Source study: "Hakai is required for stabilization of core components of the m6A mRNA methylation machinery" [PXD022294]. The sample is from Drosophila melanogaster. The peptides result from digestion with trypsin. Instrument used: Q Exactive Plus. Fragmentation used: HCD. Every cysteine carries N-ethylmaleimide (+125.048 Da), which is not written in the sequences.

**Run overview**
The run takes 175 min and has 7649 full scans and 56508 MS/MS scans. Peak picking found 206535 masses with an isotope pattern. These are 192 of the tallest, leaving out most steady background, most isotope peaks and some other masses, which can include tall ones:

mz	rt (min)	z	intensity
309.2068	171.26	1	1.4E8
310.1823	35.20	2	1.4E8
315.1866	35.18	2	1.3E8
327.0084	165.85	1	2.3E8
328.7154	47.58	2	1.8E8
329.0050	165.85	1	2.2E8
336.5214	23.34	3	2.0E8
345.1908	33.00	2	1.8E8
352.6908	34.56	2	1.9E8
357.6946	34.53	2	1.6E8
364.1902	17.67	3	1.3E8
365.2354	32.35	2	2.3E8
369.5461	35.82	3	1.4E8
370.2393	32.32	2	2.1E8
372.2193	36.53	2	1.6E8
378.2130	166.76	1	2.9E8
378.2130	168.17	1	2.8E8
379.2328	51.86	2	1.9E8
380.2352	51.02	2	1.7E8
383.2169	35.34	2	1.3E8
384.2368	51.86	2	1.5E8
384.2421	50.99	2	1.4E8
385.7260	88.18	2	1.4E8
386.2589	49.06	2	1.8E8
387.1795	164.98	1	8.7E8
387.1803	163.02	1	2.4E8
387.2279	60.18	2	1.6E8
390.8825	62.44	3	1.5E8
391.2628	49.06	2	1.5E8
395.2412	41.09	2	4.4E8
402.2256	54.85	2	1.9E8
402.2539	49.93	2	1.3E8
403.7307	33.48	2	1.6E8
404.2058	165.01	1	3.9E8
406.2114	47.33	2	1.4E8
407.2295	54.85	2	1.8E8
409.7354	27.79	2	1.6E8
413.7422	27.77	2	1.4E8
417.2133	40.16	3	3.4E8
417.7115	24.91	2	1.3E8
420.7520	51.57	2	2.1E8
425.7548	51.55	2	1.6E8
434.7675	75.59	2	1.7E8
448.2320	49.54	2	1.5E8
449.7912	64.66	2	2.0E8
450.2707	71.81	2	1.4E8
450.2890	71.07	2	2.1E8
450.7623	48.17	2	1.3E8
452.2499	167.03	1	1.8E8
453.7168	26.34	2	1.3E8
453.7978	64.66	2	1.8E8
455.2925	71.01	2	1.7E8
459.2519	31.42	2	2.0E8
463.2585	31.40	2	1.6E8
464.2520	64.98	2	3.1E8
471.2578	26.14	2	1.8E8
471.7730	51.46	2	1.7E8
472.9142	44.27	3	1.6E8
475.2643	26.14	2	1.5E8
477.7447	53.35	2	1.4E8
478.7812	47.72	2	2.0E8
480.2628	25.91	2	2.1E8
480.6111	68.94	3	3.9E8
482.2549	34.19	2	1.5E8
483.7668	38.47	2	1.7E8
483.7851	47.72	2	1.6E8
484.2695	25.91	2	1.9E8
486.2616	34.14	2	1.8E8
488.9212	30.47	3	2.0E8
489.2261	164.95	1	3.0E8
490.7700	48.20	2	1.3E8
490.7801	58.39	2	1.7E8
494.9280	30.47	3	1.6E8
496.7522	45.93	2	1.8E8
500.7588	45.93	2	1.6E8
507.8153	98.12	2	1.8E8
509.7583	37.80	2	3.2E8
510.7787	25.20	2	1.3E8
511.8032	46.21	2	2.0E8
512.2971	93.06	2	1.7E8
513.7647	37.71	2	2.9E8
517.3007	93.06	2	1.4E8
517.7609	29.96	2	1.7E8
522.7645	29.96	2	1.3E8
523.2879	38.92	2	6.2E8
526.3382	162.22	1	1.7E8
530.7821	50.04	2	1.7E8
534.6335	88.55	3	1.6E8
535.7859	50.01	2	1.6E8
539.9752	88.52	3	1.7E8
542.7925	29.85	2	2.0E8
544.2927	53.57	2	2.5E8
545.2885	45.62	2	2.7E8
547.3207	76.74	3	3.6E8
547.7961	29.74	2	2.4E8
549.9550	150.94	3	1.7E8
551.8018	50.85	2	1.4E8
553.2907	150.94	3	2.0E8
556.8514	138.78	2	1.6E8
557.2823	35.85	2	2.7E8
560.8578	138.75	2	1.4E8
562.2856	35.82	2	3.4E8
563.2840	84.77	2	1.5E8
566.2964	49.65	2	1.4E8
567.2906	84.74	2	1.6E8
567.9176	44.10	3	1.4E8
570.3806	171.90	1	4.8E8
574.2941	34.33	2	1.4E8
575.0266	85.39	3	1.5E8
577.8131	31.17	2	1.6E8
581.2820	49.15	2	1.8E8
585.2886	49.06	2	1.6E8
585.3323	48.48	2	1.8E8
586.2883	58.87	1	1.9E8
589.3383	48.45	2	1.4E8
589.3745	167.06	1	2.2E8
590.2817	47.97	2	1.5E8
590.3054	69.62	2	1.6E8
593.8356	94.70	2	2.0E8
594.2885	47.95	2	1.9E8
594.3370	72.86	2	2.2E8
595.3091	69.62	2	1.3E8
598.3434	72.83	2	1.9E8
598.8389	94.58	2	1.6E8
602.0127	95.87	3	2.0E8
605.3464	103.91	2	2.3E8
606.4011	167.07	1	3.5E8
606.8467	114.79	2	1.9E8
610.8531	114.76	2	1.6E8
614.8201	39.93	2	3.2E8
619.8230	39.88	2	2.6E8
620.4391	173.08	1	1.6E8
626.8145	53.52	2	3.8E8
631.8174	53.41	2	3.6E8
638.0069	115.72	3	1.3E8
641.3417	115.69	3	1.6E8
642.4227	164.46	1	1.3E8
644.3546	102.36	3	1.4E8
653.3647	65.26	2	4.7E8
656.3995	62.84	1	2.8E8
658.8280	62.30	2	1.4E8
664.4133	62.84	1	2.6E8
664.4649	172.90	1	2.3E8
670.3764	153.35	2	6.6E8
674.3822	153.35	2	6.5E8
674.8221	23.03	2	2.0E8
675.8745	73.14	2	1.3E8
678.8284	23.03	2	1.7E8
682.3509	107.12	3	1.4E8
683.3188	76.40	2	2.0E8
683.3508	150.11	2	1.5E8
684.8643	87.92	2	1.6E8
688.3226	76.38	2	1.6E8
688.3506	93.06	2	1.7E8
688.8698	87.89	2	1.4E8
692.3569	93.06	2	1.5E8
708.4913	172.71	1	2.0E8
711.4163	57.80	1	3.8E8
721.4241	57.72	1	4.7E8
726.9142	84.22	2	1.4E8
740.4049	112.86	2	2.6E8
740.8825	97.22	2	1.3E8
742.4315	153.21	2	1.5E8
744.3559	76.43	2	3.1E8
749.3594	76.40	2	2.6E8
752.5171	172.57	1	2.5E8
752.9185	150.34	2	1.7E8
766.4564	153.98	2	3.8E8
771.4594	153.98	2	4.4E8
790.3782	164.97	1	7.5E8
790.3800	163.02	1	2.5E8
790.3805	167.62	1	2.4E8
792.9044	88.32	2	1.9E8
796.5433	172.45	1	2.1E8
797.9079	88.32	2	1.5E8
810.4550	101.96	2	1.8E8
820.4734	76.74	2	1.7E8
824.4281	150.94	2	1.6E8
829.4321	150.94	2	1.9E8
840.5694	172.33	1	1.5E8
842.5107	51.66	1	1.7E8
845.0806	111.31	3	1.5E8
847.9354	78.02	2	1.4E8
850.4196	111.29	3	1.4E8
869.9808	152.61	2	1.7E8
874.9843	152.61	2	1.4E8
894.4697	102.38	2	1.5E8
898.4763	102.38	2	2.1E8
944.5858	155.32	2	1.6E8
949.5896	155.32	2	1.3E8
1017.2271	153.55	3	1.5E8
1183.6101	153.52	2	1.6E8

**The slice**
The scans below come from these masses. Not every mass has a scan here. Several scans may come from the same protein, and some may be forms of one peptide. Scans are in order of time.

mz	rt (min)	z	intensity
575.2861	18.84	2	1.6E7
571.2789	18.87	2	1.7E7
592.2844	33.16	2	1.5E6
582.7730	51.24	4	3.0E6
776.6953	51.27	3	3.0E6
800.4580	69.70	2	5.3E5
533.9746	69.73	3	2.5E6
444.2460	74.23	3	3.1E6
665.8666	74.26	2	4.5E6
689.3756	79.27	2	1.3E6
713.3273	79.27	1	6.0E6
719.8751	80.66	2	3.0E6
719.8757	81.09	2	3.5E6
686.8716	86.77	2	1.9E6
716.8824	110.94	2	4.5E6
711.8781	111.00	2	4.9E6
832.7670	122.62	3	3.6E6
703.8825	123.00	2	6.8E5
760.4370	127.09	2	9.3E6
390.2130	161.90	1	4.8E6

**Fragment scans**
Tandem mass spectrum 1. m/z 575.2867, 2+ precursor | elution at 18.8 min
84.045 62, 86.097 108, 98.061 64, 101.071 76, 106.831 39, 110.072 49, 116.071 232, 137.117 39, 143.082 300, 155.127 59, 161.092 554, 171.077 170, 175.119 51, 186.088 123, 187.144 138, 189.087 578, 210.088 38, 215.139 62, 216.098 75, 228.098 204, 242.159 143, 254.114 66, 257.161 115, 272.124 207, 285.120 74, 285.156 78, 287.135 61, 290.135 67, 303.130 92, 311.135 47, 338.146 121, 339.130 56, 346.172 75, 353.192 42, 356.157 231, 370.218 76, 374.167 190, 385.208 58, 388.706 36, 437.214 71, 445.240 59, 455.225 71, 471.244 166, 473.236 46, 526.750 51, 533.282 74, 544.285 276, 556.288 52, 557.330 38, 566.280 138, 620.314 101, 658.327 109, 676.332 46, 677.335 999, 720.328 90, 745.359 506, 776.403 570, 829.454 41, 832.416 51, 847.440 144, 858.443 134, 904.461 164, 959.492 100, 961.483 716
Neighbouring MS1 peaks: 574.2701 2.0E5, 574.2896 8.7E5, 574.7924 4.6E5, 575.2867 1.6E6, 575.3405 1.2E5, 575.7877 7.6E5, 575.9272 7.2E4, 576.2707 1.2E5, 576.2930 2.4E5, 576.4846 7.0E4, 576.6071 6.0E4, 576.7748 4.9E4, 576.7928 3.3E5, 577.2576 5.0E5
Fragment assignments:
155.127,y1 +K[+8.0142]
242.159,y2 +S
370.218,y3 +Q
533.282,y4 +Y
620.314,y5 +S
677.335,y6 +G
776.403,y7 +V
388.706,y7(2+)
847.440,y8 +A
904.461,y9 +G
961.483,y10 +G
189.087,b2 +ST
303.130,b4 +GG
374.167,b5 +A
473.236,b6 +V
137.117,y1-H2O
353.192,y3-NH3
171.077,b2-H2O
228.098,b3-H2O
285.120,b4-H2O
356.157,b5-H2O
455.225,b6-H2O
161.092,a2
346.172,a5
445.240,a6
566.280,p-H2O(2+)
186.088,GGA internal
216.098,QS internal
285.156,GGAV internal
287.135,TGGA internal
84.045,Q-NH3 immonium
101.071,Q immonium
Proposed peptide: STGGAVGSYQSK[+8.0142] [99%]

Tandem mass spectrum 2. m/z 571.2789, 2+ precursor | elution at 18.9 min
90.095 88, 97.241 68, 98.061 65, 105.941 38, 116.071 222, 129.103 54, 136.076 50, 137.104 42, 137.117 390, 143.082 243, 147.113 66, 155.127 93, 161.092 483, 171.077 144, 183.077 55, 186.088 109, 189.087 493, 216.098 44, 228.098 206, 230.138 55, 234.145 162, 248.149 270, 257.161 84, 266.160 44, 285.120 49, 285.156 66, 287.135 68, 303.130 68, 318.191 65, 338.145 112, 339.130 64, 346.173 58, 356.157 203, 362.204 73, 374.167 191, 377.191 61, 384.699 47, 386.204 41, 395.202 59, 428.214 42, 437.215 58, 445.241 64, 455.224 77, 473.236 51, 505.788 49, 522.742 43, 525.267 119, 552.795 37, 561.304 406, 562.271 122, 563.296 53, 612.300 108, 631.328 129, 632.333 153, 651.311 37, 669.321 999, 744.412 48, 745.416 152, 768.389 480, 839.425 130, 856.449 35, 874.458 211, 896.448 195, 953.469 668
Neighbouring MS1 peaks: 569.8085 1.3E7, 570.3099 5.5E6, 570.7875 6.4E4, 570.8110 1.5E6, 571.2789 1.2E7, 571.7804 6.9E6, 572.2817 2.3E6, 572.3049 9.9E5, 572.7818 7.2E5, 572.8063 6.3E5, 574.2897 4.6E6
Compared with scan 1, this peptide measures about 8.02 Da lighter. The peaks in common include that scan's b2, b4, b5 and b6. Moved by the same mass: scan 1's y1 to 147.113, y2 to 234.145, y3 to 362.204, y4 to 525.267, y5 to 612.300.
Fragment assignments:
147.113,y1 +K
234.145,y2 +S
362.204,y3 +Q
525.267,y4 +Y
612.300,y5 +S
669.321,y6 +G
768.389,y7 +V
384.699,y7(2+)
839.425,y8 +A
896.448,y9 +G
953.469,y10 +G
189.087,b2 +ST
303.130,b4 +GG
374.167,b5 +A
473.236,b6 +V
129.103,y1-H2O
651.311,y6-H2O
171.077,b2-H2O
228.098,b3-H2O
285.120,b4-H2O
356.157,b5-H2O
455.224,b6-H2O
161.092,a2
346.173,a5
445.241,a6
562.271,p-H2O(2+)
186.088,GGA internal
216.098,QS internal
285.156,GGAV internal
287.135,TGGA internal
136.076,Y immonium
Proposed peptide: STGGAVGSYQSK [99%]

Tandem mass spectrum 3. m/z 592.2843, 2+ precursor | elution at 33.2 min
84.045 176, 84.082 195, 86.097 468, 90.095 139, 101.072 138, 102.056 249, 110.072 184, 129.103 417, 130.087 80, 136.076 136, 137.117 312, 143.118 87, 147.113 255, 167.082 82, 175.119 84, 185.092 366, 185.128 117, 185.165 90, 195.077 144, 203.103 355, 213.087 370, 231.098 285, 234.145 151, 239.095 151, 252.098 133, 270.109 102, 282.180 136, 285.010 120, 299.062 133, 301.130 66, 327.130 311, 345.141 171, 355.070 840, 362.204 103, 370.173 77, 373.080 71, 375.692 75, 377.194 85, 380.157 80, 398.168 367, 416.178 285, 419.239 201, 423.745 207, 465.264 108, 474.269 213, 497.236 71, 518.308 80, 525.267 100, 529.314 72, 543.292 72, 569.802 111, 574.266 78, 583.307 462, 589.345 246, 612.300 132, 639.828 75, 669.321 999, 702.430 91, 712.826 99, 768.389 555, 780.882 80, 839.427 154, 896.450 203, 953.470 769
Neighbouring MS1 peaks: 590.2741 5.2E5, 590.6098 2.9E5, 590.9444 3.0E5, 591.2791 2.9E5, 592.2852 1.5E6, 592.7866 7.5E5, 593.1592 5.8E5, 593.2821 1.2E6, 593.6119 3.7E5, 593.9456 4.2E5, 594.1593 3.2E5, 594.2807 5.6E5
Compared with scan 2, this peptide measures about 42.01 Da heavier. Shared peaks include scan 2's y3, y4, y5, y6, y7, y8, y9 and y10. Shifted by that mass: scan 2's b2 to 231.098, b4 to 345.141, b5 to 416.178.
Fragment assignments:
147.113,y1 +K
234.145,y2 +S
362.204,y3 +Q
525.267,y4 +Y
612.300,y5 +S
669.321,y6 +G
768.389,y7 +V
839.427,y8 +A
896.450,y9 +G
953.470,y10 +G
231.098,b2 +[+42.0106]-ST
345.141,b4 +GG
416.178,b5 +A
129.103,y1-H2O
130.087,y1-NH3
375.692,y7-H2O(2+)
213.087,b2-H2O
270.109,b3-H2O
327.130,b4-H2O
398.168,b5-H2O
497.236,b6-H2O
102.056,a1
203.103,a2
84.045,Q-NH3 immonium
84.082,K-NH3 immonium
101.072,Q immonium
136.076,Y immonium
Proposed peptide: [+42.0106]-STGGAVGSYQSK [60%]

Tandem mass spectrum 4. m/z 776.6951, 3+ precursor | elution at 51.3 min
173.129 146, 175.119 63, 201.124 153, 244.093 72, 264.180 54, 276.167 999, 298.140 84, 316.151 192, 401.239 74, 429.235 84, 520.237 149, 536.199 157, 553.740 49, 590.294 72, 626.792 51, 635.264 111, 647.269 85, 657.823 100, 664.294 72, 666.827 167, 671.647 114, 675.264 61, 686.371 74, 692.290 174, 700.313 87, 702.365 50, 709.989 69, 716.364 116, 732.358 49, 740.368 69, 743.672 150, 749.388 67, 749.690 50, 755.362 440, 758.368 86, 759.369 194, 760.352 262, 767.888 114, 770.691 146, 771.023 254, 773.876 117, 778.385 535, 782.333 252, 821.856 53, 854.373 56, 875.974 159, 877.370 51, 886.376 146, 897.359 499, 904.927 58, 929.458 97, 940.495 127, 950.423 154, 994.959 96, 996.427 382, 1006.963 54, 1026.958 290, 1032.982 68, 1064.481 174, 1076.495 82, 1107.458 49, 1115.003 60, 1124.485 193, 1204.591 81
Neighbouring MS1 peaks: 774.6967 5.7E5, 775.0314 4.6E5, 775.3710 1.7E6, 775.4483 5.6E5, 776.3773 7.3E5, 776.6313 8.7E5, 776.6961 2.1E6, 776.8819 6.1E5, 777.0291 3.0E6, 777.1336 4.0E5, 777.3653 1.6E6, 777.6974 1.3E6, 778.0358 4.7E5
Fragment assignments:
175.119,y1 +R
276.167,y2 +T
520.237,y4 +ED
635.264,y5 +D
782.333,y6 +F
897.359,y7 +D
996.427,y8 +V
1124.485,y9 +Q
626.792,y10(2+) +K
700.313,y11(2+) +M[+15.9949]
821.856,y13(2+) +NE
886.376,y14(2+) +E
950.423,y15(2+) +K
1006.963,y16(2+) +L
671.647,y16(3+)
1064.481,y17(2+) +D
709.989,y17(3+)
1115.003,y18(2+) +T
743.672,y18(3+)
201.124,b2 +VT
316.151,b3 +D
429.235,b4 +L
686.371,b6 +KE
929.458,b8 +NE
1076.495,b9 +M[+15.9949]
1204.591,b10 +K
666.827,b11(2+) +Q
716.364,b12(2+) +V
773.876,b13(2+) +D
904.927,b15(2+) +FD
1026.958,b17(2+) +ED
1107.458,y9-NH3
553.740,y9-H2O(2+)
854.373,y14-CH4SO(2+)
877.370,y14-H2O(2+)
298.140,b3-H2O
657.823,b11-H2O(2+)
173.129,a2
401.239,a4
755.362,p-CH4SO(3+)
770.691,p-H2O(3+)
771.023,p-NH3(3+)
244.093,EN internal
Proposed peptide: VTDLKENEM[+15.9949]KQVDFDEDTR [99%]

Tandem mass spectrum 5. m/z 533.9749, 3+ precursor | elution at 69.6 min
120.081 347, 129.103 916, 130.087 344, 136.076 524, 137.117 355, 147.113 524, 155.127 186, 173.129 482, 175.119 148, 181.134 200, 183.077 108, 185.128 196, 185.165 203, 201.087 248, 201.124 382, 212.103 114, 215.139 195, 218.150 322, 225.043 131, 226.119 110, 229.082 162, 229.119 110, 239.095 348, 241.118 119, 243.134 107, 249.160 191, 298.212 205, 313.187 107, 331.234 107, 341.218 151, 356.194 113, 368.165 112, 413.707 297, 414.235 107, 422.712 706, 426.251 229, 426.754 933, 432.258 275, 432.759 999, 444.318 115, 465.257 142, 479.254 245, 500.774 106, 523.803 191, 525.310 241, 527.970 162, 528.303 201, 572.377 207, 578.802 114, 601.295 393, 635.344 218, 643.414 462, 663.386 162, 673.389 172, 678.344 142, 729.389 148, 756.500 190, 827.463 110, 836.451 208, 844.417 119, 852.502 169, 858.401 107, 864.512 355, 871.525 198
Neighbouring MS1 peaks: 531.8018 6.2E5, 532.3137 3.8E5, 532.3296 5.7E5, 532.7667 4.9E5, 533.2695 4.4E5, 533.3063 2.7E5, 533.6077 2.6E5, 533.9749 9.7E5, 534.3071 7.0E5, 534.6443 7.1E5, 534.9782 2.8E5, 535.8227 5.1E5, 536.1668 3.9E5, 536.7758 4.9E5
Fragment assignments:
147.113,y1 +K
218.150,y2 +A
331.234,y3 +I
444.318,y4 +L
572.377,y5 +Q
643.414,y6 +A
756.500,y7 +L
871.525,y8 +D
601.295,b5
729.389,b6 +K
844.417,b7 +D
422.712,b7(2+)
479.254,b8(2+) +L
578.802,b10(2+) +AQ
635.344,b11(2+) +L
129.103,y1-H2O
130.087,y1-NH3
201.124,y2-NH3
356.194,b6-H2O(2+)
413.707,b7-H2O(2+)
527.970,p-H2O(3+)
528.303,p-NH3(3+)
298.212,LIA internal
313.187,LAQ internal
Proposed peptide: LRESDKDLAQLIAK [99%]

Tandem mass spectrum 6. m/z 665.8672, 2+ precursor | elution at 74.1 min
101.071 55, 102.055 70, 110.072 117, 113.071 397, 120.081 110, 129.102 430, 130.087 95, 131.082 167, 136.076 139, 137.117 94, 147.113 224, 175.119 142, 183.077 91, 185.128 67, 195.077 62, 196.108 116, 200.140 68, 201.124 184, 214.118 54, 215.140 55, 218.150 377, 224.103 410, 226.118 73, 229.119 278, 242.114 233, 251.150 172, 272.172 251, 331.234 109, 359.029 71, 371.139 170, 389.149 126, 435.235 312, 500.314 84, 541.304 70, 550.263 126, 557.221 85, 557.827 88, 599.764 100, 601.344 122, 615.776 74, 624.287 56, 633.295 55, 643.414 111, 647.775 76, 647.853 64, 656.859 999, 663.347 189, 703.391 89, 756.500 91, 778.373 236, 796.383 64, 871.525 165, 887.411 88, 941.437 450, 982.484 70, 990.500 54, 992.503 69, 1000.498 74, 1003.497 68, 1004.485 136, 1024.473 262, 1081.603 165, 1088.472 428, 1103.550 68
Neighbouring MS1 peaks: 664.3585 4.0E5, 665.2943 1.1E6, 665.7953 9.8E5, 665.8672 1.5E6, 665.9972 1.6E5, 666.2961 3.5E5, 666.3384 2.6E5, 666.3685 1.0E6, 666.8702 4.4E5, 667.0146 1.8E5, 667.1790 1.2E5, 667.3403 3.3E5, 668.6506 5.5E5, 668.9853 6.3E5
Against scan 5, this peptide measures about 269.18 Da lighter. The peaks in common include that scan's y1, y2, y3, y6, y7 and y8.
Fragment assignments:
147.113,y1 +K
218.150,y2 +A
331.234,y3 +I
643.414,y6 +AQL
756.500,y7 +L
871.525,y8 +D
500.314,y9(2+) +K
557.827,y10(2+) +D
601.344,y11(2+) +S
887.411,b8
1000.498,b9 +L
129.102,y1-H2O
130.087,y1-NH3
200.140,y2-H2O
201.124,y2-NH3
557.221,b5-H2O
982.484,b9-H2O
102.055,a1
656.859,p-H2O(2+)
101.071,Q immonium
Proposed peptide: ESDKDLAQLIAK [99%]

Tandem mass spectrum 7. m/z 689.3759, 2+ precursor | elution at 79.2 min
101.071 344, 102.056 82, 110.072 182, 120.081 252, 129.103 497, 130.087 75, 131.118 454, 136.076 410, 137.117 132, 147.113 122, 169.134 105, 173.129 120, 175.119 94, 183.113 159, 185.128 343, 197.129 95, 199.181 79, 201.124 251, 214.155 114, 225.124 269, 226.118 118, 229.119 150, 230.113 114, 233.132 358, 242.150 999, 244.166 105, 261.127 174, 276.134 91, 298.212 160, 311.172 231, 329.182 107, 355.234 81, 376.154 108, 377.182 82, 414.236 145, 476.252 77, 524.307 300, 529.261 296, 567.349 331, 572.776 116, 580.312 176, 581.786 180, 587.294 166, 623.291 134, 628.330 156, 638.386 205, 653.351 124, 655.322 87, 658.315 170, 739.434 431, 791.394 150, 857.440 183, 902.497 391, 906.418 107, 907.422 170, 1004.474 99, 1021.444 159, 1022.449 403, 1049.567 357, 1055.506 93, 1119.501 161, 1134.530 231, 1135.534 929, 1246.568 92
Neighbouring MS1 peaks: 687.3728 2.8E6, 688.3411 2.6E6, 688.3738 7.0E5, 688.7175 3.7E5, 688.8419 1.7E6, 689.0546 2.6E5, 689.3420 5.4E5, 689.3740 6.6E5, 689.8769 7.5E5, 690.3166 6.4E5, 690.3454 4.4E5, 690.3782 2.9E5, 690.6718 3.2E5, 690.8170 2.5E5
Fragment assignments:
185.128,y1 +R[+10.0083]
298.212,y2 +I
567.349,y5 +PTA
638.386,y6 +A
739.434,y7 +T
902.497,y8 +Y
1049.567,y9 +F
201.124,b2 +VT
329.182,b3 +Q
476.252,b4 +F
580.312,y10-H2O(2+)
183.113,b2-H2O
311.172,b3-H2O
173.129,a2
377.182,TQF internal
101.071,Q immonium
120.081,F immonium
136.076,Y immonium
Proposed peptide: VTQFYTAPTAIR[+10.0083] [99%]

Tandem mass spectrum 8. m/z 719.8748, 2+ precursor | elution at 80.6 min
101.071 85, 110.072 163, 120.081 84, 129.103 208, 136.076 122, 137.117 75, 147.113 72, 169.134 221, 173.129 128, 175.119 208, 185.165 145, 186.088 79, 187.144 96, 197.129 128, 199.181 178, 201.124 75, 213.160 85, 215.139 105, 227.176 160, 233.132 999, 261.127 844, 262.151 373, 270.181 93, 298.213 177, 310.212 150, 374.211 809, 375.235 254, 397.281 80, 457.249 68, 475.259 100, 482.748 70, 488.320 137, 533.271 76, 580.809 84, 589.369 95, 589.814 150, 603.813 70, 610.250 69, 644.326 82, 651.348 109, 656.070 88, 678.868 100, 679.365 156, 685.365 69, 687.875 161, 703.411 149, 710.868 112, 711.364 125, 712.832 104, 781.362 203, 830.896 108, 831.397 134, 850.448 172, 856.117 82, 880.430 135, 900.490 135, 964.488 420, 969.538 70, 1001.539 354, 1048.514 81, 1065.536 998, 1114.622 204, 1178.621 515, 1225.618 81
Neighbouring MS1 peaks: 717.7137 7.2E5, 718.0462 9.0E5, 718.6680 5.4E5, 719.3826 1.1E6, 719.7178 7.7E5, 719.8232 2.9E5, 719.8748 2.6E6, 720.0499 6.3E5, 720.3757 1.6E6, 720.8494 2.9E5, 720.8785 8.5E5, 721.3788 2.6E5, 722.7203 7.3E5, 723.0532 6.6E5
Fragment assignments:
175.119,y1 +R
262.151,y2 +S
375.235,y3 +L
488.320,y4 +L
589.369,y5 +T
703.411,y6 +N
850.448,y7 +M[+15.9949]
964.488,y8 +N
482.748,y8(2+)
1065.536,y9 +T
533.271,y9(2+)
1178.621,y10 +L
589.814,y10(2+)
261.127,b2 +M[+15.9949]L
374.211,b3 +L
475.259,b4 +T
900.490,y8-CH4SO
1001.539,y9-CH4SO
1048.514,y9-NH3
1114.622,y10-CH4SO
580.809,y10-H2O(2+)
197.129,b2-CH4SO
310.212,b3-CH4SO
457.249,b4-H2O
233.132,a2
687.875,p-CH4SO(2+)
710.868,p-H2O(2+)
711.364,p-NH3(2+)
173.129,LS-CO internal
187.144,LT-CO internal
199.181,LL-CO internal
201.124,LS internal
215.139,LT internal
227.176,LL internal
Proposed peptide: M[+15.9949]LLTNM[+15.9949]NTLLSR [99%]

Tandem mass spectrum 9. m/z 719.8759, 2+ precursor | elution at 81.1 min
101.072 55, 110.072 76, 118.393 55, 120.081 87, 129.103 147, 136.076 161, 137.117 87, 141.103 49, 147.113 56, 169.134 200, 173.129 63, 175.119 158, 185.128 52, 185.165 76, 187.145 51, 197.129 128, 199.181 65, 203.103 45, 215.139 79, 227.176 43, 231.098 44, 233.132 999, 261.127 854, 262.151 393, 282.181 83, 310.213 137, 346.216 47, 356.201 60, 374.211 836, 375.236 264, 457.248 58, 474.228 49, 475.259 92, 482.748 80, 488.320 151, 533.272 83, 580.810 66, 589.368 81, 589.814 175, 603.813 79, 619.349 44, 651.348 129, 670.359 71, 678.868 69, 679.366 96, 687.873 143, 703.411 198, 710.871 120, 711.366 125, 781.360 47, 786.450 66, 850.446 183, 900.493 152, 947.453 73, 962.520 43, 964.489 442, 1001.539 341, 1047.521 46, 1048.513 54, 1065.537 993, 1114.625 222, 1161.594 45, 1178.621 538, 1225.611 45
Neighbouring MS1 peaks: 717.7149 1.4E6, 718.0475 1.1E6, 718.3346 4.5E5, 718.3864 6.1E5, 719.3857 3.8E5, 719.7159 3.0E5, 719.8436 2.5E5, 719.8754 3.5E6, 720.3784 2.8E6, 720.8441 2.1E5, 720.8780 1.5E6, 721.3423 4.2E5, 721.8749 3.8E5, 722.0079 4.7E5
Same precursor as scan 8 and at about the same time. The peaks in common include scan 8's y6, y7, y8, y8(2+), y9, y9(2+), y10 and y10(2+).
Fragment assignments:
175.119,y1 +R
262.151,y2 +S
375.236,y3 +L
488.320,y4 +L
589.368,y5 +T
703.411,y6 +N
850.446,y7 +M[+15.9949]
964.489,y8 +N
482.748,y8(2+)
1065.537,y9 +T
533.272,y9(2+)
1178.621,y10 +L
589.814,y10(2+)
261.127,b2 +M[+15.9949]L
374.211,b3 +L
475.259,b4 +T
786.450,y7-CH4SO
900.493,y8-CH4SO
1001.539,y9-CH4SO
1047.521,y9-H2O
1048.513,y9-NH3
1114.625,y10-CH4SO
1161.594,y10-NH3
580.810,y10-H2O(2+)
197.129,b2-CH4SO
310.213,b3-CH4SO
356.201,b3-H2O
457.248,b4-H2O
233.132,a2
346.216,a3
687.873,p-CH4SO(2+)
710.871,p-H2O(2+)
711.366,p-NH3(2+)
187.145,LT-CO internal
199.181,LL-CO internal
215.139,LT internal
227.176,LL internal
Proposed peptide: M[+15.9949]LLTNM[+15.9949]NTLLSR [99%]

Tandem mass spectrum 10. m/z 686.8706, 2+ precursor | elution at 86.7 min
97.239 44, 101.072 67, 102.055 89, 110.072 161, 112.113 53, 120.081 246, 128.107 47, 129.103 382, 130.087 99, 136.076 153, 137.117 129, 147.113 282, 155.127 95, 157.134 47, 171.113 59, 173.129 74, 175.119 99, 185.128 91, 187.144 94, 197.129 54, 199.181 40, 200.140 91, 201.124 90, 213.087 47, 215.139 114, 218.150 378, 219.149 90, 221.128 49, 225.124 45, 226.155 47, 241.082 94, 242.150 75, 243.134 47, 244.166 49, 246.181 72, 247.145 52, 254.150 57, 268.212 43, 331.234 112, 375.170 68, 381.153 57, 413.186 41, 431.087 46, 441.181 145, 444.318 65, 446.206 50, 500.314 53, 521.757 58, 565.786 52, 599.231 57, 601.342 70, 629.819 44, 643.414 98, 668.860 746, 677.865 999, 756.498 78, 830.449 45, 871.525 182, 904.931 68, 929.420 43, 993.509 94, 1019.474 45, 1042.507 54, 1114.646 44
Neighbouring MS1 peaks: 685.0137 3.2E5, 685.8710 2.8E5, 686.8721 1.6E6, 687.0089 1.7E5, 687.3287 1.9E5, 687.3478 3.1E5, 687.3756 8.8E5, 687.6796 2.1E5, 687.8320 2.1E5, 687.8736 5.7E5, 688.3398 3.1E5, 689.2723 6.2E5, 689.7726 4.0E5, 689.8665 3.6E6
Compared with scan 6, this peptide measures about 42.01 Da heavier. Shared peaks include scan 6's y1, y2, y3, y6, y7, y8, y9(2+) and y11(2+). Shifted by that mass: scan 6's b8 to 929.420, b9 to 1042.507.
Fragment assignments:
147.113,y1 +K
218.150,y2 +A
331.234,y3 +I
444.318,y4 +L
643.414,y6 +AQ
756.498,y7 +L
871.525,y8 +D
500.314,y9(2+) +K
1114.646,y10 +D
601.342,y11(2+) +S
929.420,b8
1042.507,b9 +L
521.757,b9(2+)
129.103,y1-H2O
130.087,y1-NH3
200.140,y2-H2O
201.124,y2-NH3
241.082,b2-H2O
599.231,b5-H2O
677.865,p-H2O(2+)
101.072,Q immonium
102.055,E immonium
Proposed peptide: [+42.0106]-ESDKDLAQLIAK [85%]

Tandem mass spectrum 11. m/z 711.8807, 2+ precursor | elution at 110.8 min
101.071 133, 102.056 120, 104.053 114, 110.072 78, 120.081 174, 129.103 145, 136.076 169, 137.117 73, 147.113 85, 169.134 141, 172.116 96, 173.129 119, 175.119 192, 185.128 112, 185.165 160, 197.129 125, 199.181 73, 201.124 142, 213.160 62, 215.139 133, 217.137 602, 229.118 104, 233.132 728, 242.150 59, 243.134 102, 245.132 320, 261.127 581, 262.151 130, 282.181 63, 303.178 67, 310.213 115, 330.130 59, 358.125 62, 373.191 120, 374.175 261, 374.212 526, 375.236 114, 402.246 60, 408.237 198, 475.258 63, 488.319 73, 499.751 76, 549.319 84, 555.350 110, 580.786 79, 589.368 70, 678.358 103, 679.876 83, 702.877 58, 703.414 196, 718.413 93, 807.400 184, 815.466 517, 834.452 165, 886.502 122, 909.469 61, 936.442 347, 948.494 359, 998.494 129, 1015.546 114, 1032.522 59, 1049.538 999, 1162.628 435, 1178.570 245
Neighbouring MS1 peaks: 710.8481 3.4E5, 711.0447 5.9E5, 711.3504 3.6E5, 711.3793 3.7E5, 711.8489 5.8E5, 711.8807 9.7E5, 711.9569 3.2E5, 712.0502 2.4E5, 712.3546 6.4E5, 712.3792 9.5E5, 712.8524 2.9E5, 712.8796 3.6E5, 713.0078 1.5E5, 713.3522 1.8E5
Relative to scan 8, the neutral mass is about 15.99 Da lighter. Shared peaks include that scan's b3, b4, y1, y2, y3, y4, y5 and y6. Moved by the same mass: scan 8's y7 to 834.452, y8 to 948.494, y9 to 1049.538, y10 to 1162.628.
Fragment assignments:
175.119,y1 +R
262.151,y2 +S
375.236,y3 +L
488.319,y4 +L
589.368,y5 +T
703.414,y6 +N
834.452,y7 +M
948.494,y8 +N
1049.538,y9 +T
1162.628,y10 +L
261.127,b2 +M[+15.9949]L
374.212,b3 +L
475.258,b4 +T
1032.522,y9-NH3
197.129,b2-CH4SO
310.213,b3-CH4SO
233.132,a2
679.876,p-CH4SO(2+)
702.877,p-H2O(2+)
173.129,LS-CO internal
201.124,LS internal
215.139,LT internal
104.053,M immonium
Proposed peptide: M[+15.9949]LLTNMNTLLSR [99%]

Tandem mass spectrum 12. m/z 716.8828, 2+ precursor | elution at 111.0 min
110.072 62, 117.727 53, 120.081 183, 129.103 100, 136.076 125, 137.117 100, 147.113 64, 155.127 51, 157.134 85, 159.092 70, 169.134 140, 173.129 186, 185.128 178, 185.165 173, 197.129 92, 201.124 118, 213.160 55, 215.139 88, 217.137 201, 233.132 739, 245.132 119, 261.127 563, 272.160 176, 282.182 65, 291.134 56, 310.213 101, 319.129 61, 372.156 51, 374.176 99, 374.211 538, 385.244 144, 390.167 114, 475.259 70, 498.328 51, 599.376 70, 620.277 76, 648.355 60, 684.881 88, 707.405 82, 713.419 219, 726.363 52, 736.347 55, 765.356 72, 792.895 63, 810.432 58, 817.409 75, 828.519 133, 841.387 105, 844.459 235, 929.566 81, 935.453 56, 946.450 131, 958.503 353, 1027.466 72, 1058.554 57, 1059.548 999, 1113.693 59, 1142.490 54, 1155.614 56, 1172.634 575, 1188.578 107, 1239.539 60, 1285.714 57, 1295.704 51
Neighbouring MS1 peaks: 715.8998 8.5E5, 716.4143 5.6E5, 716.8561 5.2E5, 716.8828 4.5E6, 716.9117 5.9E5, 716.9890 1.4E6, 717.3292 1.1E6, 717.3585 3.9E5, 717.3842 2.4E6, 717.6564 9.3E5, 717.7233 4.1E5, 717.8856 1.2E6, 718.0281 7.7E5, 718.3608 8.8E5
Compared with scan 8, the neutral mass is about 5.98 Da lighter. The peaks in common include scan 8's b2, b3 and b4. Shifted by that mass: that scan's y7 to 844.459, y8 to 958.503, y9 to 1059.548, y10 to 1172.634.
Fragment assignments:
185.128,y1 +R[+10.0083]
272.160,y2 +S
385.244,y3 +L
498.328,y4 +L
599.376,y5 +T
713.419,y6 +N
844.459,y7 +M
958.503,y8 +N
1059.548,y9 +T
1172.634,y10 +L
1285.714,y11 +L
261.127,b2 +M[+15.9949]L
374.211,b3 +L
475.259,b4 +T
1155.614,y10-NH3
197.129,b2-CH4SO
310.213,b3-CH4SO
233.132,a2
684.881,p-CH4SO(2+)
173.129,LS-CO internal
201.124,LS internal
215.139,LT internal
Proposed peptide: M[+15.9949]LLTNMNTLLSR[+10.0083] [99%]

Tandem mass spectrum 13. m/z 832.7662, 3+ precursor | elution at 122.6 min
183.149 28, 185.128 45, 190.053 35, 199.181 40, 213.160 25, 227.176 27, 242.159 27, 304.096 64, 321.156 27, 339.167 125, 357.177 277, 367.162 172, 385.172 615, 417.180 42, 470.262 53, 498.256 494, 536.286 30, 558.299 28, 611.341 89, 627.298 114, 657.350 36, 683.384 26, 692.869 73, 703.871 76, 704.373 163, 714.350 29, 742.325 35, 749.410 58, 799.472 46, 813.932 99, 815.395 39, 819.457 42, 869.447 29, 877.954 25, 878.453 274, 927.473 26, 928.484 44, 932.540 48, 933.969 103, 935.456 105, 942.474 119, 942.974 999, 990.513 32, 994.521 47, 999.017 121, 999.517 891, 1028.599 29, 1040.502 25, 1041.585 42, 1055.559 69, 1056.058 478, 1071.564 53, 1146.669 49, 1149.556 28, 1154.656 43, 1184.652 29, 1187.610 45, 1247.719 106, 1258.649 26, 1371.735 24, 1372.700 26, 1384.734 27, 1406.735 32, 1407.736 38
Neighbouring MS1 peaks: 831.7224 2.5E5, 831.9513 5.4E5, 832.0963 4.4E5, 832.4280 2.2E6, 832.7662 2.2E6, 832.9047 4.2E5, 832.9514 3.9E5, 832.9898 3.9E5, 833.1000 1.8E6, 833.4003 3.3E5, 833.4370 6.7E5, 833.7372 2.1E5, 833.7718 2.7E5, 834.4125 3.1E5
Fragment assignments: no assignments
Proposed peptide: not identified

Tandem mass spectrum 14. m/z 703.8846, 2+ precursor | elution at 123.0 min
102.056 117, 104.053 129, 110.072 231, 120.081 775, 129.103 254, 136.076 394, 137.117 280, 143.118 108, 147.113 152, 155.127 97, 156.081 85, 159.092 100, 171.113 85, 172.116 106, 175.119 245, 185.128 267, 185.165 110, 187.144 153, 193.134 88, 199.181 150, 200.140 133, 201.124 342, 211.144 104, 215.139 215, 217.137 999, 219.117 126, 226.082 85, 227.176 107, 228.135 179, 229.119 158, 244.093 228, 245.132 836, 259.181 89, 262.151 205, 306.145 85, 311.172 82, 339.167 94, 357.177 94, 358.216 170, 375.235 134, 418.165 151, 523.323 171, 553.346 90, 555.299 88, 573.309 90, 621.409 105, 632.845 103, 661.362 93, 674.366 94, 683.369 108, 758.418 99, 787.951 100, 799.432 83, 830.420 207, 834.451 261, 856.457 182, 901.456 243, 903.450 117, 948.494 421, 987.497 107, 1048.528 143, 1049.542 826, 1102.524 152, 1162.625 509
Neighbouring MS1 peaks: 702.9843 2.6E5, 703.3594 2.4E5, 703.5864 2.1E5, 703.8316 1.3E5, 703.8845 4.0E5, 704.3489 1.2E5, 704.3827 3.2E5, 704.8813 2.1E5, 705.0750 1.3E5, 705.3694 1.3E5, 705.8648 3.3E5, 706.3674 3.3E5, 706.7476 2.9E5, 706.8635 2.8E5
Relative to scan 11, the neutral mass is about 15.99 Da lighter. Recurring here: scan 11's y1, y2, y3, y7, y8, y9 and y10. Moved by the same mass: scan 11's b2 to 245.132, b3 to 358.216.
Fragment assignments:
175.119,y1 +R
262.151,y2 +S
375.235,y3 +L
834.451,y7
948.494,y8 +N
1049.542,y9 +T
1162.625,y10 +L
245.132,b2 +ML
358.216,b3 +L
573.309,b5 +TN
555.299,b5-H2O
217.137,a2
104.053,M immonium
Proposed peptide: MLLTNMNTLLSR [90%]

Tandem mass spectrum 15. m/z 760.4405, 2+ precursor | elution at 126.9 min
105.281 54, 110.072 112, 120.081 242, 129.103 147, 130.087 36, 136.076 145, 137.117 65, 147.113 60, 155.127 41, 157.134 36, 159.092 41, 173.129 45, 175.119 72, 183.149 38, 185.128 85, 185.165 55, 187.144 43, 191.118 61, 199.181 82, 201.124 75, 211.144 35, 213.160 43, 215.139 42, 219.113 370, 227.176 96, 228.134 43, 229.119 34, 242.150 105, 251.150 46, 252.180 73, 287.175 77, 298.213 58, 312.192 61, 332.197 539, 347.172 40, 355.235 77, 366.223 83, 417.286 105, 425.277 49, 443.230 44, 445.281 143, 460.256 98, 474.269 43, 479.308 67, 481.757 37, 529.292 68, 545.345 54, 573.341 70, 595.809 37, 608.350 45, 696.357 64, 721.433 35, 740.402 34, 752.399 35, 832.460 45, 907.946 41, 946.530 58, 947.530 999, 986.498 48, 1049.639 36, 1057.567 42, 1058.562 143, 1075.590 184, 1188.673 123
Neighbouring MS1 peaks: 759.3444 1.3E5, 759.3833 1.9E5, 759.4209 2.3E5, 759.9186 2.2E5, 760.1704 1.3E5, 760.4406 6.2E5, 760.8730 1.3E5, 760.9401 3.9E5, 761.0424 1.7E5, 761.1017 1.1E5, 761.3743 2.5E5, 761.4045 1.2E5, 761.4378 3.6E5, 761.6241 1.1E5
Fragment assignments:
155.127,y1 +K[+8.0142]
252.180,y2 +P
366.223,y3 +N
479.308,y4 +I
608.350,y5 +E
721.433,y6 +L
947.530,y8 +PE
474.269,y8(2+)
1075.590,y9 +Q
1188.673,y10 +L
219.113,b2 +FA
332.197,b3 +L
445.281,b4 +L
573.341,b5 +Q
137.117,y1-H2O
832.460,y7-H2O
1058.562,y9-NH3
529.292,y9-H2O(2+)
191.118,a2
417.286,a4
545.345,a5
157.134,AL-CO internal
185.128,AL internal
199.181,LL-CO internal
227.176,LL internal
228.134,IN internal
242.150,LQ internal
298.213,ALL internal
355.235,LLQ internal
696.357,PELEIN internal
120.081,F immonium
Proposed peptide: FALLQPELEINPK[+8.0142] [90%]

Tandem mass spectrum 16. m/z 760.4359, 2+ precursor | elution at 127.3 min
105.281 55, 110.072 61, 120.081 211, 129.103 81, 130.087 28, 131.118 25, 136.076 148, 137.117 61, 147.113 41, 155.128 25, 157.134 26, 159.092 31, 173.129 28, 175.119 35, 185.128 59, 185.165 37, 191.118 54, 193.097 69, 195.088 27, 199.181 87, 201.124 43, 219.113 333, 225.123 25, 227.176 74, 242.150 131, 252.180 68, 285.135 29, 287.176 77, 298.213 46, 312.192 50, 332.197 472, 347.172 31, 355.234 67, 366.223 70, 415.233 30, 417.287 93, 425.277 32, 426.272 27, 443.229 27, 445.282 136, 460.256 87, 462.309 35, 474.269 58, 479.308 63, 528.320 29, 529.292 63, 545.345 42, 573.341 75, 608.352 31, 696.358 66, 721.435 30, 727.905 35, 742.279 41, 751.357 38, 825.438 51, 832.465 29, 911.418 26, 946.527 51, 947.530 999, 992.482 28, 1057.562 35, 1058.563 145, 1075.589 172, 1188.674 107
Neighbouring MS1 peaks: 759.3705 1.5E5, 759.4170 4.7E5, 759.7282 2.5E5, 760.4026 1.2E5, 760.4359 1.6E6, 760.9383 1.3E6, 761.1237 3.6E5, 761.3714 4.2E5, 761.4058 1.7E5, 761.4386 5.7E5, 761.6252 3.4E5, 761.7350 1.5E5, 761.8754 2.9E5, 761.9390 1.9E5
The same precursor as scan 15 and at about the same time. The peaks in common include that scan's y3, y4, y5, y6, y8, y8(2+), y9 and y10.
Fragment assignments:
155.128,y1 +K[+8.0142]
252.180,y2 +P
366.223,y3 +N
479.308,y4 +I
608.352,y5 +E
721.435,y6 +L
947.530,y8 +PE
474.269,y8(2+)
1075.589,y9 +Q
1188.674,y10 +L
219.113,b2 +FA
332.197,b3 +L
445.282,b4 +L
573.341,b5 +Q
137.117,y1-H2O
832.465,y7-H2O
1058.563,y9-NH3
529.292,y9-H2O(2+)
191.118,a2
417.287,a4
545.345,a5
157.134,AL-CO internal
185.128,AL internal
199.181,LL-CO internal
227.176,LL internal
242.150,LQ internal
298.213,ALL internal
355.234,LLQ internal
426.272,ALLQ internal
696.358,PELEIN internal
120.081,F immonium
Proposed peptide: FALLQPELEINPK[+8.0142] [99%]

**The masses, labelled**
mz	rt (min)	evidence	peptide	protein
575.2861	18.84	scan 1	STGGAVGSYQSK[+8.0142]	EG:22E5.5
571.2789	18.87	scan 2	STGGAVGSYQSK	EG:22E5.5
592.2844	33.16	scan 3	[+42.0106]-STGGAVGSYQSK (uncertain)	EG:22E5.5, if the peptide is right
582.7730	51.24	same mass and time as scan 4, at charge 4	VTDLKENEM[+15.9949]KQVDFDEDTR	EG:22E5.5
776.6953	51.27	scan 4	VTDLKENEM[+15.9949]KQVDFDEDTR	EG:22E5.5
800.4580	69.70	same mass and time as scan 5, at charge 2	LRESDKDLAQLIAK	Trap1
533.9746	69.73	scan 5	LRESDKDLAQLIAK	Trap1
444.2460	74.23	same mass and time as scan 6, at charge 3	ESDKDLAQLIAK	Trap1
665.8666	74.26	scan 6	ESDKDLAQLIAK	Trap1
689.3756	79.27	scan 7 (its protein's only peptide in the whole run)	VTQFYTAPTAIR[+10.0083]	AcCoAS (rests on one peptide)
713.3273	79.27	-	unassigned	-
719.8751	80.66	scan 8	M[+15.9949]LLTNM[+15.9949]NTLLSR	Trap1
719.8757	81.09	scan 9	M[+15.9949]LLTNM[+15.9949]NTLLSR	Trap1
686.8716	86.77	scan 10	[+42.0106]-ESDKDLAQLIAK	Trap1
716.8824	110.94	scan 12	M[+15.9949]LLTNMNTLLSR[+10.0083]	Trap1
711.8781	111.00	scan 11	M[+15.9949]LLTNMNTLLSR	Trap1
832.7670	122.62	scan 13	unassigned	-
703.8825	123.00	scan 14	MLLTNMNTLLSR	Trap1
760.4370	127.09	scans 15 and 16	FALLQPELEINPK[+8.0142]	Trap1
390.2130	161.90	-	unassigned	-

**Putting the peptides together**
- Scans 1, 2 and 4: 2 peptides of EG:22E5.5 protein (EG:22E5.5, Q7K7B5). These scans cover residues 93-104 and 135-153 of its 665 residues. Scan 3 may belong here too.
- Scans 5, 6, 8, 9, 10, 11, 12, 14, 15 and 16: 4 peptides of Heat shock protein 75 kDa, mitochondrial (Trap1, A1Z6L9). These scans cover residues 622-634, 644-657 and 675-686 of its 691 residues.